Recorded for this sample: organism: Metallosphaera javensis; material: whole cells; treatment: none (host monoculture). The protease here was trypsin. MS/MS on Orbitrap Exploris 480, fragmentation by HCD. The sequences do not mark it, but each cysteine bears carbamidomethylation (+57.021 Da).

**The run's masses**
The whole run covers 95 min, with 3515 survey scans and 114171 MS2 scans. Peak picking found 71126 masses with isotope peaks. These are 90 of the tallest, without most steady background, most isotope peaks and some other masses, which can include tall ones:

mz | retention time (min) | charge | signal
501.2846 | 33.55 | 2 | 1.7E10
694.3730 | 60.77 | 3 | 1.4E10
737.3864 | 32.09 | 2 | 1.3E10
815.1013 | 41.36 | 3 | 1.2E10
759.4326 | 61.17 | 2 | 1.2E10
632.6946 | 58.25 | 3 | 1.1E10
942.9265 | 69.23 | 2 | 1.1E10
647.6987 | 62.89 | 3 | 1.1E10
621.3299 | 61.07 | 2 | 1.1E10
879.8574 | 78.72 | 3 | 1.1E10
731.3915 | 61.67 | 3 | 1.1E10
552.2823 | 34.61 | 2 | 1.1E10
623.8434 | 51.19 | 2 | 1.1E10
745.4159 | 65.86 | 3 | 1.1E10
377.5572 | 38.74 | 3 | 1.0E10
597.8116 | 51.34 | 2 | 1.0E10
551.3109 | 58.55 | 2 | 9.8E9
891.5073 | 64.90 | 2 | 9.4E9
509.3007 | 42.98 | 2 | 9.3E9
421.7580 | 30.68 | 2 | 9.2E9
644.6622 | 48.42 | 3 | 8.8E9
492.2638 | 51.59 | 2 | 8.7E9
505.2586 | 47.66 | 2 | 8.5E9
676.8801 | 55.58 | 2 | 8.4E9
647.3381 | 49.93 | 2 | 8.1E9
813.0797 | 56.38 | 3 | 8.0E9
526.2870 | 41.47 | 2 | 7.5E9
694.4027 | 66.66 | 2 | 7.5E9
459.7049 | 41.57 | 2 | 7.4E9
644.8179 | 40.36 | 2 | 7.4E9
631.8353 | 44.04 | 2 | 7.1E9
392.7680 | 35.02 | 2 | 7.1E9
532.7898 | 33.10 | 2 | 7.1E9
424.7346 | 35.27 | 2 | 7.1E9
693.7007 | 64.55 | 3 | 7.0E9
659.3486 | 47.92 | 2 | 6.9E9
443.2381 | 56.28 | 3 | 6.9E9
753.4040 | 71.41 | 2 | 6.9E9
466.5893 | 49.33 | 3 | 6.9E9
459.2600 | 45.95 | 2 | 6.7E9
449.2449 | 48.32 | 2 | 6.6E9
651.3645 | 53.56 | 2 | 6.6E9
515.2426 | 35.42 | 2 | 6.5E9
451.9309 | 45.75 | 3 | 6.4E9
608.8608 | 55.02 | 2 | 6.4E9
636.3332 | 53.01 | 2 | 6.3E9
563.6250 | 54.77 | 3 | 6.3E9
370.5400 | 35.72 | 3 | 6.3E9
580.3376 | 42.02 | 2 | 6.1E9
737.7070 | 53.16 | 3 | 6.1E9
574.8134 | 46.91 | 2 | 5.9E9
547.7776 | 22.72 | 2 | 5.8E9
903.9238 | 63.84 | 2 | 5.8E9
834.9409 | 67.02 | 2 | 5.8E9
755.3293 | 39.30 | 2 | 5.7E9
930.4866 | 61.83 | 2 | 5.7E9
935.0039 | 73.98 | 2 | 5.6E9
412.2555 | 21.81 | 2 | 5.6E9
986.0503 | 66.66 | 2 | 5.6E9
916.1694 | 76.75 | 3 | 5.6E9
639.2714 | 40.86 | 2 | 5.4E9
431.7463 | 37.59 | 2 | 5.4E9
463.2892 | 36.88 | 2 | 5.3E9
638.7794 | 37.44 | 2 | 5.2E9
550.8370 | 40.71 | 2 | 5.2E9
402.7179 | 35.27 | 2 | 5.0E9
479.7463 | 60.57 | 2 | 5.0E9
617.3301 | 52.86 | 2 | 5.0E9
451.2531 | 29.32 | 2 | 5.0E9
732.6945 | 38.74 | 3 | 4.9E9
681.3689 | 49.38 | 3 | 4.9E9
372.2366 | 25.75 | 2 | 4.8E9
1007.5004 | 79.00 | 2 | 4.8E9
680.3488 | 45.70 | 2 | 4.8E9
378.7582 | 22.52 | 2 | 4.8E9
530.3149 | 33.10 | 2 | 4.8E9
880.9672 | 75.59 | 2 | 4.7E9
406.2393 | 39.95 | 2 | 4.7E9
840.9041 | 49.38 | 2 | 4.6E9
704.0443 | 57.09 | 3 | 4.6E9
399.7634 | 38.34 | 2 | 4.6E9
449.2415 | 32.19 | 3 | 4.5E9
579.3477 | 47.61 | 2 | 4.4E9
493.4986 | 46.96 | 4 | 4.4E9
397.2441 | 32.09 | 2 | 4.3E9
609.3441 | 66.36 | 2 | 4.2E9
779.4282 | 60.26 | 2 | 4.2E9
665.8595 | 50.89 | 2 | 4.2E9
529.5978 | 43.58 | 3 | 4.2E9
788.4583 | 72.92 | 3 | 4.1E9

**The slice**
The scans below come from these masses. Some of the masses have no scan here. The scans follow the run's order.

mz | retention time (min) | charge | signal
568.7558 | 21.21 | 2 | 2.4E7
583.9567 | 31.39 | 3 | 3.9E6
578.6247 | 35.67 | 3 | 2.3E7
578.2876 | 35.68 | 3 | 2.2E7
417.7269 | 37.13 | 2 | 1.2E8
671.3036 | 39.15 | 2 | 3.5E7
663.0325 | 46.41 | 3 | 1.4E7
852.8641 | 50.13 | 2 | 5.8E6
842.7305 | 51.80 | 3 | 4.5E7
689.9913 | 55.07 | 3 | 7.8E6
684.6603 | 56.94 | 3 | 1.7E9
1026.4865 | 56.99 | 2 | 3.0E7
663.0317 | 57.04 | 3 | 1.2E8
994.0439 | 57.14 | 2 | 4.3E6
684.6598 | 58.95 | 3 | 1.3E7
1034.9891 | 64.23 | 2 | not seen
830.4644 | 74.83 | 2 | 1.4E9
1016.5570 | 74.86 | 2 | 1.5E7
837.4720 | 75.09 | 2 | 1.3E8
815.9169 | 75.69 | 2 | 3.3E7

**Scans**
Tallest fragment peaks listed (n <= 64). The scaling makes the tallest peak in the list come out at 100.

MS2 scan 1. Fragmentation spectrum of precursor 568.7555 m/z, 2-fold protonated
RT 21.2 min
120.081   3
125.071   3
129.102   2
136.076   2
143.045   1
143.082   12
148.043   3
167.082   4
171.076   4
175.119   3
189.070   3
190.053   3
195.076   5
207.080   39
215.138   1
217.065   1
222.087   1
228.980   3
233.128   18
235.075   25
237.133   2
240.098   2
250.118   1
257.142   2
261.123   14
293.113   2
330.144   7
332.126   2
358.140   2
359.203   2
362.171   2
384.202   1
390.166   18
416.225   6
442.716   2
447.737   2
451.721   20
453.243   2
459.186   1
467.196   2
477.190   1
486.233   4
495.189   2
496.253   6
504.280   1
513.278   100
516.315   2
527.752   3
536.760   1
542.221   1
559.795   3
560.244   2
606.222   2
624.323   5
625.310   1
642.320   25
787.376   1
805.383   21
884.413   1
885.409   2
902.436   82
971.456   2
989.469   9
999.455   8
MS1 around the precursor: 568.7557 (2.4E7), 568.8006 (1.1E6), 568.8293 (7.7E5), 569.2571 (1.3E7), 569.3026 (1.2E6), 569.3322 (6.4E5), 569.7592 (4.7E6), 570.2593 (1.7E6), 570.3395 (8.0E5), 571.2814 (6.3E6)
Annotation:
ion	m/z
y1	175.119
y3	359.203
y4	416.225
y5	513.278
y5++	257.142
y6	642.320
y7	805.383
y8	902.436
y8++	451.721
y9	989.469
b2	235.075
b3	332.126
b4	495.189
y5-NH3	496.253
y7-H2O	787.376
y8-NH3	885.409
y8-H2O++	442.716
y9-H2O	971.456
y9-H2O++	486.233
b2-CH4SO	171.076
b2-H2O	217.065
b5-H2O	606.222
a2	207.080
a4	467.196
precursor-NH3++	560.244
PY-CO internal	233.128
PY internal	261.123
YE internal	293.113
PYE internal	390.166
imm Y	136.076
Ranking:
  M[Oxidation]SPYEPGPSR (firm)

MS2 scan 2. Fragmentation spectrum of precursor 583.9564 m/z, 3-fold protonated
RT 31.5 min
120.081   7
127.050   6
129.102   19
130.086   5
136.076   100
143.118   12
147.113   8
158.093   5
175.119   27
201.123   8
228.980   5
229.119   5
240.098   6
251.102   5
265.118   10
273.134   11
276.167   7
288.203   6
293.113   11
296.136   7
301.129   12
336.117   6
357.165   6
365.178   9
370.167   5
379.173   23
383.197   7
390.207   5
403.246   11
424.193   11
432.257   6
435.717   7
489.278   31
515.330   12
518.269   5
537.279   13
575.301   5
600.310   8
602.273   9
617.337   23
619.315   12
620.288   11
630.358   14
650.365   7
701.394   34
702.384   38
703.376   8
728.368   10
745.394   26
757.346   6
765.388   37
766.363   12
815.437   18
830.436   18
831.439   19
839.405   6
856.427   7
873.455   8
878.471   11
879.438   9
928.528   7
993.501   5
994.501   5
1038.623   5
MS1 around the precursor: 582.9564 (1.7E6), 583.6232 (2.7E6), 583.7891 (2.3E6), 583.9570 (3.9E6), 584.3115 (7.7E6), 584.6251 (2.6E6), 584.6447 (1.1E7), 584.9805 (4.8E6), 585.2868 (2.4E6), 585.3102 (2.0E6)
Annotation:
ion	m/z
y1	175.119
y4	390.207
y5	518.269
y6	619.315
y7	766.363
y8	879.438
b2	301.129
b5	620.288
b6	757.346
b6++	379.173
b7++	435.717
y1-NH3	158.093
y8-CH4SO	815.437
y9-CH4SO	928.528
b5-H2O	602.273
b6-H2O++	370.167
a2	273.134
imm F	120.081
imm Y	136.076
Ranking:
  HYAFTHLIM[Oxidation]TQGASR via the M+1 peak (firm)

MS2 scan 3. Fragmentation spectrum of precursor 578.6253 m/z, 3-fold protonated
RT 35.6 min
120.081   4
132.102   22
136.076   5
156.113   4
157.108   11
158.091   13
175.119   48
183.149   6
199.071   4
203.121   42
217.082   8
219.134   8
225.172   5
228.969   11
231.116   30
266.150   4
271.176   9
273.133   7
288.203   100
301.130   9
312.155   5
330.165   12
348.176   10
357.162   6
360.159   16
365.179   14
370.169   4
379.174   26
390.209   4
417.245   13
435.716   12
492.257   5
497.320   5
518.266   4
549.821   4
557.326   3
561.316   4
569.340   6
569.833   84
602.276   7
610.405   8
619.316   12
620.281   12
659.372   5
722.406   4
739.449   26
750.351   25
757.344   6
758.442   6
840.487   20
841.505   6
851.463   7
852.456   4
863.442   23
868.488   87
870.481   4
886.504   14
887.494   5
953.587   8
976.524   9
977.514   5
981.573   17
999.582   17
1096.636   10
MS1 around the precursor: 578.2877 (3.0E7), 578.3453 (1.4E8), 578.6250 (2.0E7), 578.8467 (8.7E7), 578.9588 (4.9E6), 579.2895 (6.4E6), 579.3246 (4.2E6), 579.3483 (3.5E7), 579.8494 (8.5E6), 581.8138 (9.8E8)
Annotation:
ion	m/z
y1	175.119
y4	390.209
y5	518.266
y6	619.316
y7	750.351
y8	863.442
y9	976.524
b2	301.130
b5	620.281
b6	757.344
b6++	379.174
b7++	435.716
b8++	492.257
y1-H2O	157.108
y1-NH3	158.091
b5-H2O	602.276
b6-H2O++	370.169
a2	273.133
imm F	120.081
imm Y	136.076
Ranking:
  HYAFTHLIMTQGASR via the M+1 peak (firm)

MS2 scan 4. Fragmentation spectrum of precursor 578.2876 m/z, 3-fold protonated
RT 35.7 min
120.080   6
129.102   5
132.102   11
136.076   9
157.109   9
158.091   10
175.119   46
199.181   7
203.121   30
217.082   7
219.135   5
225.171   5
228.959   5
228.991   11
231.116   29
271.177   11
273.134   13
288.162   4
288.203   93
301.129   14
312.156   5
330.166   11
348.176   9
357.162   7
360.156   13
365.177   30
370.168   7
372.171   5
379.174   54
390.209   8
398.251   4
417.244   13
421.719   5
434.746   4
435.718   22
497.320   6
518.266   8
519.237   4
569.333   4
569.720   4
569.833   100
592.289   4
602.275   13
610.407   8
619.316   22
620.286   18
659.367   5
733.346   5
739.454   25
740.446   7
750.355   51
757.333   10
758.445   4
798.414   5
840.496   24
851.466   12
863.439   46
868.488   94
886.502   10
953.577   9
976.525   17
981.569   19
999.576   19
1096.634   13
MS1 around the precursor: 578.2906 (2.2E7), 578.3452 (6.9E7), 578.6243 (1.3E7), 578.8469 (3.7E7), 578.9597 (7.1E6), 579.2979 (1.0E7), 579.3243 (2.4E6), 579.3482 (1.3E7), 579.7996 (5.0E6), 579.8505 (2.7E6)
Annotation:
ion	m/z
y1	175.119
y4	390.209
y5	518.266
y6	619.316
y7	750.355
y8	863.439
y9	976.525
b2	301.129
b3	372.171
b4	519.237
b5	620.286
b6	757.333
b6++	379.174
b7++	435.718
y1-H2O	157.109
y1-NH3	158.091
b5-H2O	602.275
b6-H2O++	370.168
a2	273.134
a5	592.289
imm F	120.080
imm Y	136.076
Ranking:
  HYAFTHLIMTQGASR (good)
Further peaks fit a co-eluting peptide: RIQVLEELR (2+, m/z 578.34): y2 288.203, b3 398.251, y3 417.244, b4 497.320, b5 610.407, y5 659.367, y6 758.445, b7 868.488, y7 886.502, b8 981.569, y8 999.576

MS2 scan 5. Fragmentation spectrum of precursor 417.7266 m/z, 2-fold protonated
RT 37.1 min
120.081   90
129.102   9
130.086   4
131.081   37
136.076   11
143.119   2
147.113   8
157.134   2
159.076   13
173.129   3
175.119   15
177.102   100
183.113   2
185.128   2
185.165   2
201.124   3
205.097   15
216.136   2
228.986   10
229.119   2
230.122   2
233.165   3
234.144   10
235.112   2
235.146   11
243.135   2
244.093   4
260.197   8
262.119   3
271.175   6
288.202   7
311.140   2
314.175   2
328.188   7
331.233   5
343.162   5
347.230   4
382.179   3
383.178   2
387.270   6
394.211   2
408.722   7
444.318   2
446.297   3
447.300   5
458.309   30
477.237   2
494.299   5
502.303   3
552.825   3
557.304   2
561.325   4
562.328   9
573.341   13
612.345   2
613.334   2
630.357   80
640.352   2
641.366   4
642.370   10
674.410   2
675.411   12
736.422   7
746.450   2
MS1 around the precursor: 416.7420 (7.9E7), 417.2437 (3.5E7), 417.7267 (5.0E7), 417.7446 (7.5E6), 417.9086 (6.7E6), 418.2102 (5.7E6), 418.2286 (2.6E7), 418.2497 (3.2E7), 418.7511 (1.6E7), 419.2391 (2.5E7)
Annotation:
ion	m/z
y1	175.119
y2	288.202
y3	387.270
y4	458.309
y5	573.341
y6	630.357
b2	205.097
b3	262.119
y2-NH3	271.175
y6-H2O	612.345
y6-NH3	613.334
a2	177.102
precursor-H2O++	408.722
GDA internal	244.093
GDAV internal	343.162
imm F	120.081
Ranking:
  GFGDAVLR (firm)

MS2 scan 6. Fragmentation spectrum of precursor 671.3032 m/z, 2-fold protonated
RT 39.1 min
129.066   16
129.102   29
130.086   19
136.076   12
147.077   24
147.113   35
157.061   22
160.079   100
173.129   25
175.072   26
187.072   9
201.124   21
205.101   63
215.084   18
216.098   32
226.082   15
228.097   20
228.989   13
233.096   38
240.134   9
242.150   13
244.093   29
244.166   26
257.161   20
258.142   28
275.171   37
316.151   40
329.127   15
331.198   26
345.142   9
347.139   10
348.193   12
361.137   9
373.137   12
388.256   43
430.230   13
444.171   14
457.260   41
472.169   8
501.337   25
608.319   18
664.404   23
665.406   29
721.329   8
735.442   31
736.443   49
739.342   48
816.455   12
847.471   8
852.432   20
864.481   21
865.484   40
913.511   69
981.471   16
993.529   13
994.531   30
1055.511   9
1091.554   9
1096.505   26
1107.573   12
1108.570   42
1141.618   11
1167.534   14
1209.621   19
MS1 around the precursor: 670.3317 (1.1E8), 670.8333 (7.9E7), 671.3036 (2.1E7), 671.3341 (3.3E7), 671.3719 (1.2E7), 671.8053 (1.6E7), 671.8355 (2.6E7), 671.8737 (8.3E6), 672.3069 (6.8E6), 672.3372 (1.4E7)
Annotation:
ion	m/z
y1	147.113
y2	244.166
y3	331.198
y6	739.342
y7	852.432
y8	981.471
y9	1096.505
y10	1167.534
b2	175.072
b4	361.137
y1-H2O	129.102
y1-NH3	130.086
y6-H2O	721.329
b2-H2O	157.061
b3-H2O	228.097
b5-H2O	472.169
a2	147.077
imm Y	136.076
Ranking:
  SSADEIMNYSPK (firm)
Further peaks fit a co-eluting peptide: MTNEEAYLLQK (2+, m/z 670.33): b2 233.096, y2 275.171, b3 347.139, y3 388.256, y4 501.337, y5 664.404, y6 735.442, y7 864.481, y8 993.529, y9 1107.573

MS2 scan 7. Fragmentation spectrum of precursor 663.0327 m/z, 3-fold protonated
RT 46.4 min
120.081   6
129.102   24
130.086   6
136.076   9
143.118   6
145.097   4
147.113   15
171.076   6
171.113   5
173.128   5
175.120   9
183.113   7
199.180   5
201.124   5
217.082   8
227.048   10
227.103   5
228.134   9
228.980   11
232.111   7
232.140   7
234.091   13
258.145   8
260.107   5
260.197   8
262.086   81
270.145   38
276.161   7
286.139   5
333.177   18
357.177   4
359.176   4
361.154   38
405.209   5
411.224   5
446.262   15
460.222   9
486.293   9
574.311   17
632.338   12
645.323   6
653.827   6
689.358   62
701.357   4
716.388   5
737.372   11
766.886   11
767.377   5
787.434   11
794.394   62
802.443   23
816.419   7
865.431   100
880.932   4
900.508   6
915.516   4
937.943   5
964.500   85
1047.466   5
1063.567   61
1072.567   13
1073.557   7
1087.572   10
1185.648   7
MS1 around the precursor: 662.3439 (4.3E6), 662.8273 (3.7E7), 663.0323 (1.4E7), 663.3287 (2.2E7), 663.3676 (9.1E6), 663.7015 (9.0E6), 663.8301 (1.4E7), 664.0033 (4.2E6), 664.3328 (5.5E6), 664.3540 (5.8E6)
Annotation:
ion	m/z
y1	175.120
y3	405.209
y6	632.338
y7	689.358
y8	802.443
y9	915.516
y11	1087.572
b7	716.388
b8	787.434
b9	900.508
b11	1072.567
b12	1185.648
Ranking:
  KITTGSQALDGLLGGGIETR (good)

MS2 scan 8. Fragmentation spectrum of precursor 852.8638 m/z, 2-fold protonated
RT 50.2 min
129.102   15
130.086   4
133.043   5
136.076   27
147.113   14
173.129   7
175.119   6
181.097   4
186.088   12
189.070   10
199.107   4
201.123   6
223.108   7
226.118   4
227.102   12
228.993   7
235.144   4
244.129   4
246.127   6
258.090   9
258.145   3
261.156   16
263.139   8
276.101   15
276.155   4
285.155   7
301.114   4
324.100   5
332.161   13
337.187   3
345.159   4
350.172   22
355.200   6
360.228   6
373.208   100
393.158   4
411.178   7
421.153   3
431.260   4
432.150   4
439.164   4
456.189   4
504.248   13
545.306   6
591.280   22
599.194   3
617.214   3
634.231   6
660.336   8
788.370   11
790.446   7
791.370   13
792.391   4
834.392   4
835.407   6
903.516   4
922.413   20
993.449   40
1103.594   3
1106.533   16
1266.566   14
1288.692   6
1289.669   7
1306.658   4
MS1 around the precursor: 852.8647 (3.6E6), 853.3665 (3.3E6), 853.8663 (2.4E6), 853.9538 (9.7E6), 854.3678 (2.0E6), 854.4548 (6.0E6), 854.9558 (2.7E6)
Annotation:
ion	m/z
y1	147.113
y2	261.156
y3	360.228
y4	431.260
y5	545.306
y6	660.336
y7	791.370
y8	922.413
y9	993.449
y10	1106.533
y11	1266.566
b2	189.070
b3	276.101
b4	439.164
b5	599.194
y1-H2O	129.102
y1-NH3	130.086
y2-NH3	244.129
b3-H2O	258.090
b4-H2O	421.153
NAV internal	285.155
DNA internal	301.114
CIA internal	345.159
imm C(cam)	133.043
imm Y	136.076
Ranking:
  MGSYCIAMMDNAVNK (firm)

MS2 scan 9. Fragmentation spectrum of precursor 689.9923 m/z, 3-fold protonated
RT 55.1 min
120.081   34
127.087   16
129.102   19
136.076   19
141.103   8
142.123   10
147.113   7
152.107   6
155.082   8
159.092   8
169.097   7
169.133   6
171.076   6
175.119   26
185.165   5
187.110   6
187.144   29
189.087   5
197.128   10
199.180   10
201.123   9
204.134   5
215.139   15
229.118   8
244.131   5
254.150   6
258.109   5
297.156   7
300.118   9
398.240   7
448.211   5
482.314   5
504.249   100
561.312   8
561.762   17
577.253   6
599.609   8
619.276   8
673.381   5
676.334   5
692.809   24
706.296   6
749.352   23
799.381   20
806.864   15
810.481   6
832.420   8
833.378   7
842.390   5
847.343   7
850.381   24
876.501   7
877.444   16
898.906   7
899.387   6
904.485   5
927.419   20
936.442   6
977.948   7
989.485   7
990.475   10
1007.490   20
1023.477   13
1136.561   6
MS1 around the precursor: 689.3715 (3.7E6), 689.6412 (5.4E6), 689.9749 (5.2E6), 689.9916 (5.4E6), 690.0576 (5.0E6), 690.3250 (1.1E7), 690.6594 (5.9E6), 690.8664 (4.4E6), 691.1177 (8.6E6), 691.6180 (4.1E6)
Annotation:
ion	m/z
y1	175.119
y4	561.312
y5	676.334
y8	1007.490
y8++	504.249
y9++	561.762
y10++	619.276
y11++	692.809
y12++	749.352
y13++	806.864
y14++	850.381
y15++	898.906
y15+++	599.609
y16++	927.419
y17++	977.948
b2	215.139
y8-H2O	989.485
b2-H2O	197.128
b3-H2O	254.150
a2	187.144
GP-CO internal	127.087
GP internal	155.082
DL-CO internal	201.123
DL internal	229.118
PSD internal	300.118
imm F	120.081
Ranking:
  LTGPSDLFDDP[Oxidation]AFDETRR (fair)

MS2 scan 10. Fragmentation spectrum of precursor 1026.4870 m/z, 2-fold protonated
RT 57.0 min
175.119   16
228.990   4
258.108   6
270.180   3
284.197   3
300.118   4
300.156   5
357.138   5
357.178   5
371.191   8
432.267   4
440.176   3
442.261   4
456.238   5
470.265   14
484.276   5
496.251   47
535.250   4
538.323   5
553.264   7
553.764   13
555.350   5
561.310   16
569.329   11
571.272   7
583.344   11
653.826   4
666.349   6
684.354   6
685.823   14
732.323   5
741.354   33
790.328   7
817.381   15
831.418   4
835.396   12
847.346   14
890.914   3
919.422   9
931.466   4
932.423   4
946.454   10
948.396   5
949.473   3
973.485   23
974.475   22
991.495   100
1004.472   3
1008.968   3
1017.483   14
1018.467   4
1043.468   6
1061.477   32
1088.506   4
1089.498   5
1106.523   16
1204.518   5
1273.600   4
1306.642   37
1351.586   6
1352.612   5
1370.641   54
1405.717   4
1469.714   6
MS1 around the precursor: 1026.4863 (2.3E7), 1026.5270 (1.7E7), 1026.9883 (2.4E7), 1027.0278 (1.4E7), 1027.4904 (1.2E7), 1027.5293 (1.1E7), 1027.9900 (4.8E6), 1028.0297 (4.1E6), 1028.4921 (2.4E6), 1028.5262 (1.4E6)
Annotation:
ion	m/z
y1	175.119
y3	432.267
y4	561.310
y8	991.495
y9	1106.523
y9++	553.764
y12++	741.354
y15++	890.914
y16++	919.422
b6	571.272
b7	684.354
b8	831.418
b9	946.454
b10	1061.477
y8-H2O	973.485
y8-NH3	974.475
y9-H2O	1088.506
y9-NH3	1089.498
y10-NH3	1204.518
y11-NH3	1351.586
b6-H2O	553.264
b7-H2O	666.349
b10-H2O	1043.468
precursor-H2O++	1017.483
PSD internal	300.118
GPSD internal	357.138
Ranking:
  LTGPSDLFDDPAFDETRR (firm)
Further peaks fit a co-eluting peptide: ILGEAVVPPNYSGNFM[Oxidation]TVK (2+, m/z 1026.53): b3 284.197, b5 484.276, b6 583.344, y12 1370.641, y13 1469.714

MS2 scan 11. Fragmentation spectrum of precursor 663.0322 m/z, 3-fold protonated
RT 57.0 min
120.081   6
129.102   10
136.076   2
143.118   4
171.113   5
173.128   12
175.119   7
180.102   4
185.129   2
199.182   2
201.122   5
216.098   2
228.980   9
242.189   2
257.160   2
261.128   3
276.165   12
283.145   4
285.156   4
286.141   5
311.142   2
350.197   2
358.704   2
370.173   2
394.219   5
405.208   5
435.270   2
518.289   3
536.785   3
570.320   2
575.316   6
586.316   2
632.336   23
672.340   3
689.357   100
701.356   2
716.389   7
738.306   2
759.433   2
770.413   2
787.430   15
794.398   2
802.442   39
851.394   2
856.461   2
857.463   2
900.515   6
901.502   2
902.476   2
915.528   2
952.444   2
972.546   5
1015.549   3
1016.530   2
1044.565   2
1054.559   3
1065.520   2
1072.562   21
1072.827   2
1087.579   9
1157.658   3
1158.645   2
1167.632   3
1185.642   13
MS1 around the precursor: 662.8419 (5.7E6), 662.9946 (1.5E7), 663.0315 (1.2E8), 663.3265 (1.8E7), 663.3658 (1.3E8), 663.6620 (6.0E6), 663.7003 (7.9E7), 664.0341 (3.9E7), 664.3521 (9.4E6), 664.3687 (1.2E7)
Same precursor as scan 7, but 11 min later. Recurring here: scan 7's b12, y1, y3, y6, y7, y8, y9 and y11.
Annotation:
ion	m/z
y1	175.119
y2	276.165
y3	405.208
y4	518.289
y5	575.316
y6	632.336
y7	689.357
y8	802.442
y9	915.528
y10	972.546
y11	1087.579
b2	242.189
b7	716.389
b7++	358.704
b8	787.430
b8++	394.219
b9	900.515
b10	1015.549
b11	1072.562
b11++	536.785
b12	1185.642
b18++	856.461
y7-NH3	672.340
b6-H2O	570.320
b8-NH3	770.413
b11-H2O	1054.559
b12-H2O	1167.632
a8	759.433
a11	1044.565
a12	1157.658
GL-CO internal	143.118
GL internal	171.113
AL internal	185.129
SQ internal	216.098
LGGG internal	285.156
LDG internal	286.141
Ranking:
  KITTGSQALDGLLGGGIETR (firm)

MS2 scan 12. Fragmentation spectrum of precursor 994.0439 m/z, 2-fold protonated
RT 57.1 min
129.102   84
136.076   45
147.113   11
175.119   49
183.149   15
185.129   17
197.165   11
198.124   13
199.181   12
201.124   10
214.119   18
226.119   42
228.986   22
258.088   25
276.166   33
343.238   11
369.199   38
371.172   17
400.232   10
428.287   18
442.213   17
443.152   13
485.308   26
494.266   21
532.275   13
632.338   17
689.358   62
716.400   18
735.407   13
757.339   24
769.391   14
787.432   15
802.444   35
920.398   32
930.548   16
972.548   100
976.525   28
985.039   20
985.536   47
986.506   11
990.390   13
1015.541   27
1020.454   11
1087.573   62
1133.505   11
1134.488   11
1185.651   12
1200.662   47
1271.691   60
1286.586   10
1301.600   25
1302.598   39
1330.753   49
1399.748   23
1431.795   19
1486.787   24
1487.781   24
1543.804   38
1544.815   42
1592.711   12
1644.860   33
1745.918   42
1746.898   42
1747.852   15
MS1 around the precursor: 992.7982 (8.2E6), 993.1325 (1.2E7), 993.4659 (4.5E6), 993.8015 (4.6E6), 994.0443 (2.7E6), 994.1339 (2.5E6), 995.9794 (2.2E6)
Same neutral mass as scan 11, at another charge and at about the same time. Shared peaks include that scan's b12, y1, y2, y6, y7, y8, y10 and y11.
Annotation:
ion	m/z
y1	175.119
y2	276.166
y6	632.338
y7	689.358
y8	802.444
y10	972.548
y11	1087.573
y12	1200.662
y13	1271.691
y14	1399.748
y15	1486.787
y16	1543.804
y17	1644.860
y18	1745.918
b3	343.238
b7	716.400
b8	787.432
b10	1015.541
b12	1185.651
b16++	735.407
precursor-H2O++	985.039
precursor-NH3++	985.536
AL internal	185.129
y15 isotope	1487.781
y16 isotope	1544.815
Ranking:
  KITTGSQALDGLLGGGIETR (firm)

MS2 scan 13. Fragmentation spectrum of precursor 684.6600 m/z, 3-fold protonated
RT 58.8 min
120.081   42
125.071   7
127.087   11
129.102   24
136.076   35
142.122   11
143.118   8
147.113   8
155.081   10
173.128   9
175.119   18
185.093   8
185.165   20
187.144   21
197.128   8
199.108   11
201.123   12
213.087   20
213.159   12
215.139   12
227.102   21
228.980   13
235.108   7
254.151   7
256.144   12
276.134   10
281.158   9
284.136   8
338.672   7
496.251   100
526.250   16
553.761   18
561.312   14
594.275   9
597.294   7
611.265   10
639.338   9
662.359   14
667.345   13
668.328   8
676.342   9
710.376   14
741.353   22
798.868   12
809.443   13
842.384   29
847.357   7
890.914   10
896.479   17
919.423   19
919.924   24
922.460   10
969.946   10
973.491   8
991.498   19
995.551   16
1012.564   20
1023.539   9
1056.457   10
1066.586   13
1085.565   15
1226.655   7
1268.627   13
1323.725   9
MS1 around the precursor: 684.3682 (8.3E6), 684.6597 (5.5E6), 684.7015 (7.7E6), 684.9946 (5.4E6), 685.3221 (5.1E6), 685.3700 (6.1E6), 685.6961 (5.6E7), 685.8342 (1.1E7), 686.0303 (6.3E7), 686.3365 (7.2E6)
Same neutral mass as scan 10, in a different charge state, but 2 min later. Shared peaks include scan 10's y1, y4, y8, y9++, y12++, y15++ and y16++.
Annotation:
ion	m/z
y1	175.119
y4	561.312
y4++	281.158
y5	676.342
y5++	338.672
y8	991.498
y8++	496.251
y9++	553.761
y12++	741.353
y13++	798.868
y14++	842.384
y15++	890.914
y15+++	594.275
y16++	919.423
y17++	969.946
b2	215.139
y8-H2O	973.491
b2-H2O	197.128
b3-H2O	254.151
a2	187.144
GP-CO internal	127.087
GP internal	155.081
PS internal	185.093
DP internal	213.087
imm F	120.081
y16++ isotope	919.924
Ranking:
  LTGPSDLFDDPAFDETRR (firm)

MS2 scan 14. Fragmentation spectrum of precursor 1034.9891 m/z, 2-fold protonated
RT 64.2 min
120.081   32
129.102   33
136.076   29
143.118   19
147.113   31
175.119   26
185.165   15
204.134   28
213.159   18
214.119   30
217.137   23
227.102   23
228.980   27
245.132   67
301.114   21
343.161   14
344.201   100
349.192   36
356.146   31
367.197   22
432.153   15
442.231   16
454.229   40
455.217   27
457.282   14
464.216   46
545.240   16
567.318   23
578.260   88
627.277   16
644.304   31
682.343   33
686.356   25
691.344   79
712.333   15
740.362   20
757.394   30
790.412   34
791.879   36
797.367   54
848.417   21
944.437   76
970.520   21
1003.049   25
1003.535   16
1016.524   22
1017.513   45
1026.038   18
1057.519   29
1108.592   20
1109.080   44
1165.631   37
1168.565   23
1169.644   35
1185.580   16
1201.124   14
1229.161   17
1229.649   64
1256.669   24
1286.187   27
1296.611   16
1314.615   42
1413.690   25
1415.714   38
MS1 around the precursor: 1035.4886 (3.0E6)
Annotation:
ion	m/z
y1	147.113
y2	204.134
y3	367.197
y4	454.229
y5	567.318
y6	682.343
y7	797.367
y8	944.437
y9	1057.519
y10	1185.580
y11	1314.615
y12	1413.690
b2	214.119
y1-H2O	129.102
y11-H2O	1296.611
PEE internal	356.146
PEEV internal	455.217
imm F	120.081
imm Y	136.076
Ranking:
  VNSPEEVEQIFDDISYGK (firm)

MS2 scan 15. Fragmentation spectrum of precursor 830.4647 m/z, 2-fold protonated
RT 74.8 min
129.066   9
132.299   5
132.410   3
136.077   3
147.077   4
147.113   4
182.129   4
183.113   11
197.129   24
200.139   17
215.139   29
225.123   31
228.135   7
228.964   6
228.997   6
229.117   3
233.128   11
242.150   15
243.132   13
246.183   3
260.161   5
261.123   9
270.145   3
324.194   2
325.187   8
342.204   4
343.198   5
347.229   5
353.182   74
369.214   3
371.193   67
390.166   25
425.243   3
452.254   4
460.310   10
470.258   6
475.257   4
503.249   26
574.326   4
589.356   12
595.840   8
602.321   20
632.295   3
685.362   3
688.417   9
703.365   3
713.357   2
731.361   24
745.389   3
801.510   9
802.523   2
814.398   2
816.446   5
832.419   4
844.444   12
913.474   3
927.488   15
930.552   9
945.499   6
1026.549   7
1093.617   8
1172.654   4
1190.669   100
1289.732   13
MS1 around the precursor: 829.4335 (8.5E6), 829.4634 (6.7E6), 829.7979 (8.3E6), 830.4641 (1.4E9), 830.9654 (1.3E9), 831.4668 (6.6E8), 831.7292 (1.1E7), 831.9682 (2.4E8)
Annotation:
ion	m/z
y1	147.113
y2	246.183
y3	347.229
y4	460.310
y5	589.356
y6	688.417
y7	801.510
y8	930.552
y9	1093.617
y10	1190.669
y10++	595.840
y11	1289.732
b2	243.132
b3	371.193
b4	470.258
y10-H2O	1172.654
b2-H2O	225.123
b3-H2O	353.182
b4-H2O	452.254
b6-NH3	713.357
a2	215.139
a3	343.198
VP internal	197.129
QV-CO internal	200.139
QV internal	228.135
VE internal	229.117
PY-CO internal	233.128
LQ internal	242.150
PY internal	261.123
ELV-H2O internal	324.194
QVP internal	325.187
ELV internal	342.204
PYE internal	390.166
PYEL internal	503.249
PYELV internal	602.321
PYELVE internal	731.361
imm Y	136.077
Ranking:
  ELQVPYELVELTVK (firm)

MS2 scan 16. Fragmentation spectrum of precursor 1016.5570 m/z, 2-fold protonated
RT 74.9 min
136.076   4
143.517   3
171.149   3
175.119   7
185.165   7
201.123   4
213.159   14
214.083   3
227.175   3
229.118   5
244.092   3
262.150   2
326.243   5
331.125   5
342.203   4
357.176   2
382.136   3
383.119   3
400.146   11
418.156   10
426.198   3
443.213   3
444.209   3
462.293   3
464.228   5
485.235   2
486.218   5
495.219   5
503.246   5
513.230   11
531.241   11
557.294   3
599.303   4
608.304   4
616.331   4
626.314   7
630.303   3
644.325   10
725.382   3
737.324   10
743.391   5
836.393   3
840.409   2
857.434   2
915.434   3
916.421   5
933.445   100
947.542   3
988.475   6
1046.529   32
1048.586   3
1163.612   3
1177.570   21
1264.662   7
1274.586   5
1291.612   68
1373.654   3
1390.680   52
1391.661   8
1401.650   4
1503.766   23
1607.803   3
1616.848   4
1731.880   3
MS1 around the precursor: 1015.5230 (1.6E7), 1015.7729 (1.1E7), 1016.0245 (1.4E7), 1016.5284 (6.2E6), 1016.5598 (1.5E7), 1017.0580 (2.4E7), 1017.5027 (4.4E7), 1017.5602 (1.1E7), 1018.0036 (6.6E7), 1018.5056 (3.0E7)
Annotation: -
Ranking: no reliable match

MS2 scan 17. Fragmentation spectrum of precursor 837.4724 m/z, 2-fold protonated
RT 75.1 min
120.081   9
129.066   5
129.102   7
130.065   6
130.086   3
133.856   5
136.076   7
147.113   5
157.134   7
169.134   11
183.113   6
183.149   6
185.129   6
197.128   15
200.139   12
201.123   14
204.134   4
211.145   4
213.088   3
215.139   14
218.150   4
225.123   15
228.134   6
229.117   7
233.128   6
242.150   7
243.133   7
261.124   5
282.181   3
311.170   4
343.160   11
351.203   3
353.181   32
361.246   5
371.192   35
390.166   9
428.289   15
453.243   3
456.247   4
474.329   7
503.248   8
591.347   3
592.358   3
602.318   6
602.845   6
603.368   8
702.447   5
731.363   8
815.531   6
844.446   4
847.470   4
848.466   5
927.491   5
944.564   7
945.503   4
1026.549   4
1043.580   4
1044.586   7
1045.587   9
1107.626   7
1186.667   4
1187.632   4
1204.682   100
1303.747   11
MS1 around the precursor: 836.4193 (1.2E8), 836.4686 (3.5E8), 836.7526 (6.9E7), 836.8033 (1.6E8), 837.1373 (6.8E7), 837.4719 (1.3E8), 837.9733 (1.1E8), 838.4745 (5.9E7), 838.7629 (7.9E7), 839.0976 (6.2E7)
Annotation: -
Ranking: unknown

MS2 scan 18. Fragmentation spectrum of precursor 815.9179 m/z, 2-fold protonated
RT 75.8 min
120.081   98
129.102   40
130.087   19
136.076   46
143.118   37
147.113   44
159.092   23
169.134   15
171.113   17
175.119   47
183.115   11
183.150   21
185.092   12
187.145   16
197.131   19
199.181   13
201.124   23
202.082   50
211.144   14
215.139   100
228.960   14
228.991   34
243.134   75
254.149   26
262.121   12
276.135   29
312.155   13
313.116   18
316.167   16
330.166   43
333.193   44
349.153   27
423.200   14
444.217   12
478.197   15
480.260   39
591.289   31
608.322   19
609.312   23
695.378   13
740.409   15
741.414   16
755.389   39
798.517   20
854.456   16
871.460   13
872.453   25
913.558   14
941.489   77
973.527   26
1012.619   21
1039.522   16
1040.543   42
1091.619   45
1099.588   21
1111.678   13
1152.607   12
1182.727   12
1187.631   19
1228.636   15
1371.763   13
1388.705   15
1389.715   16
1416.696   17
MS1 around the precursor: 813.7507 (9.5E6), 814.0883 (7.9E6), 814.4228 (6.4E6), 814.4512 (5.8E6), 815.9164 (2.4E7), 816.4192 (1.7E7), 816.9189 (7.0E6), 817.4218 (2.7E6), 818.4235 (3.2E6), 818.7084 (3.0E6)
Annotation:
ion	m/z
y1	147.113
y2	333.193
y3	480.260
y4	608.322
y5	755.389
y6	854.456
y7	941.489
y9	1187.631
y11	1388.705
b2	243.134
b3	330.166
y1-H2O	129.102
y1-NH3	130.087
y2-NH3	316.167
b3-H2O	312.155
a2	215.139
SN internal	202.082
NF internal	262.121
FQ internal	276.135
SNF internal	349.153
FQF internal	423.200
ESNF internal	478.197
imm F	120.081
imm W	159.092
y11 isotope	1389.715
Ranking:
  IESNFVSVFQFWK (firm)

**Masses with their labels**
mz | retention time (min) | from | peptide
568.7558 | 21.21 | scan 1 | M[Oxidation]SPYEPGPSR
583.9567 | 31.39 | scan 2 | HYAFTHLIM[Oxidation]TQGASR via the M+1 peak
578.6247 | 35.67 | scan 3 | HYAFTHLIMTQGASR via the M+1 peak
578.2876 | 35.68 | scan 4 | HYAFTHLIMTQGASR
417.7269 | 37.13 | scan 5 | GFGDAVLR
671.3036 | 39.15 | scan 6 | SSADEIMNYSPK
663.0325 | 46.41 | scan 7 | KITTGSQALDGLLGGGIETR
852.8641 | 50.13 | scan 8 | MGSYCIAMMDNAVNK
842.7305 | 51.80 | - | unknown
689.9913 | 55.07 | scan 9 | LTGPSDLFDDP[Oxidation]AFDETRR (uncertain)
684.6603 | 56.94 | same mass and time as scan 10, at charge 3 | LTGPSDLFDDPAFDETRR
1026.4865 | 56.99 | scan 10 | LTGPSDLFDDPAFDETRR
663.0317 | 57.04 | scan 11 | KITTGSQALDGLLGGGIETR
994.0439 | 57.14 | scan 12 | KITTGSQALDGLLGGGIETR
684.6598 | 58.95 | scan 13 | LTGPSDLFDDPAFDETRR
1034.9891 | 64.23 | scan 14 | VNSPEEVEQIFDDISYGK
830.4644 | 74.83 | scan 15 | ELQVPYELVELTVK
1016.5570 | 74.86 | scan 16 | unknown
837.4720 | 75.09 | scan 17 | unknown
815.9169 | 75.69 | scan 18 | IESNFVSVFQFWK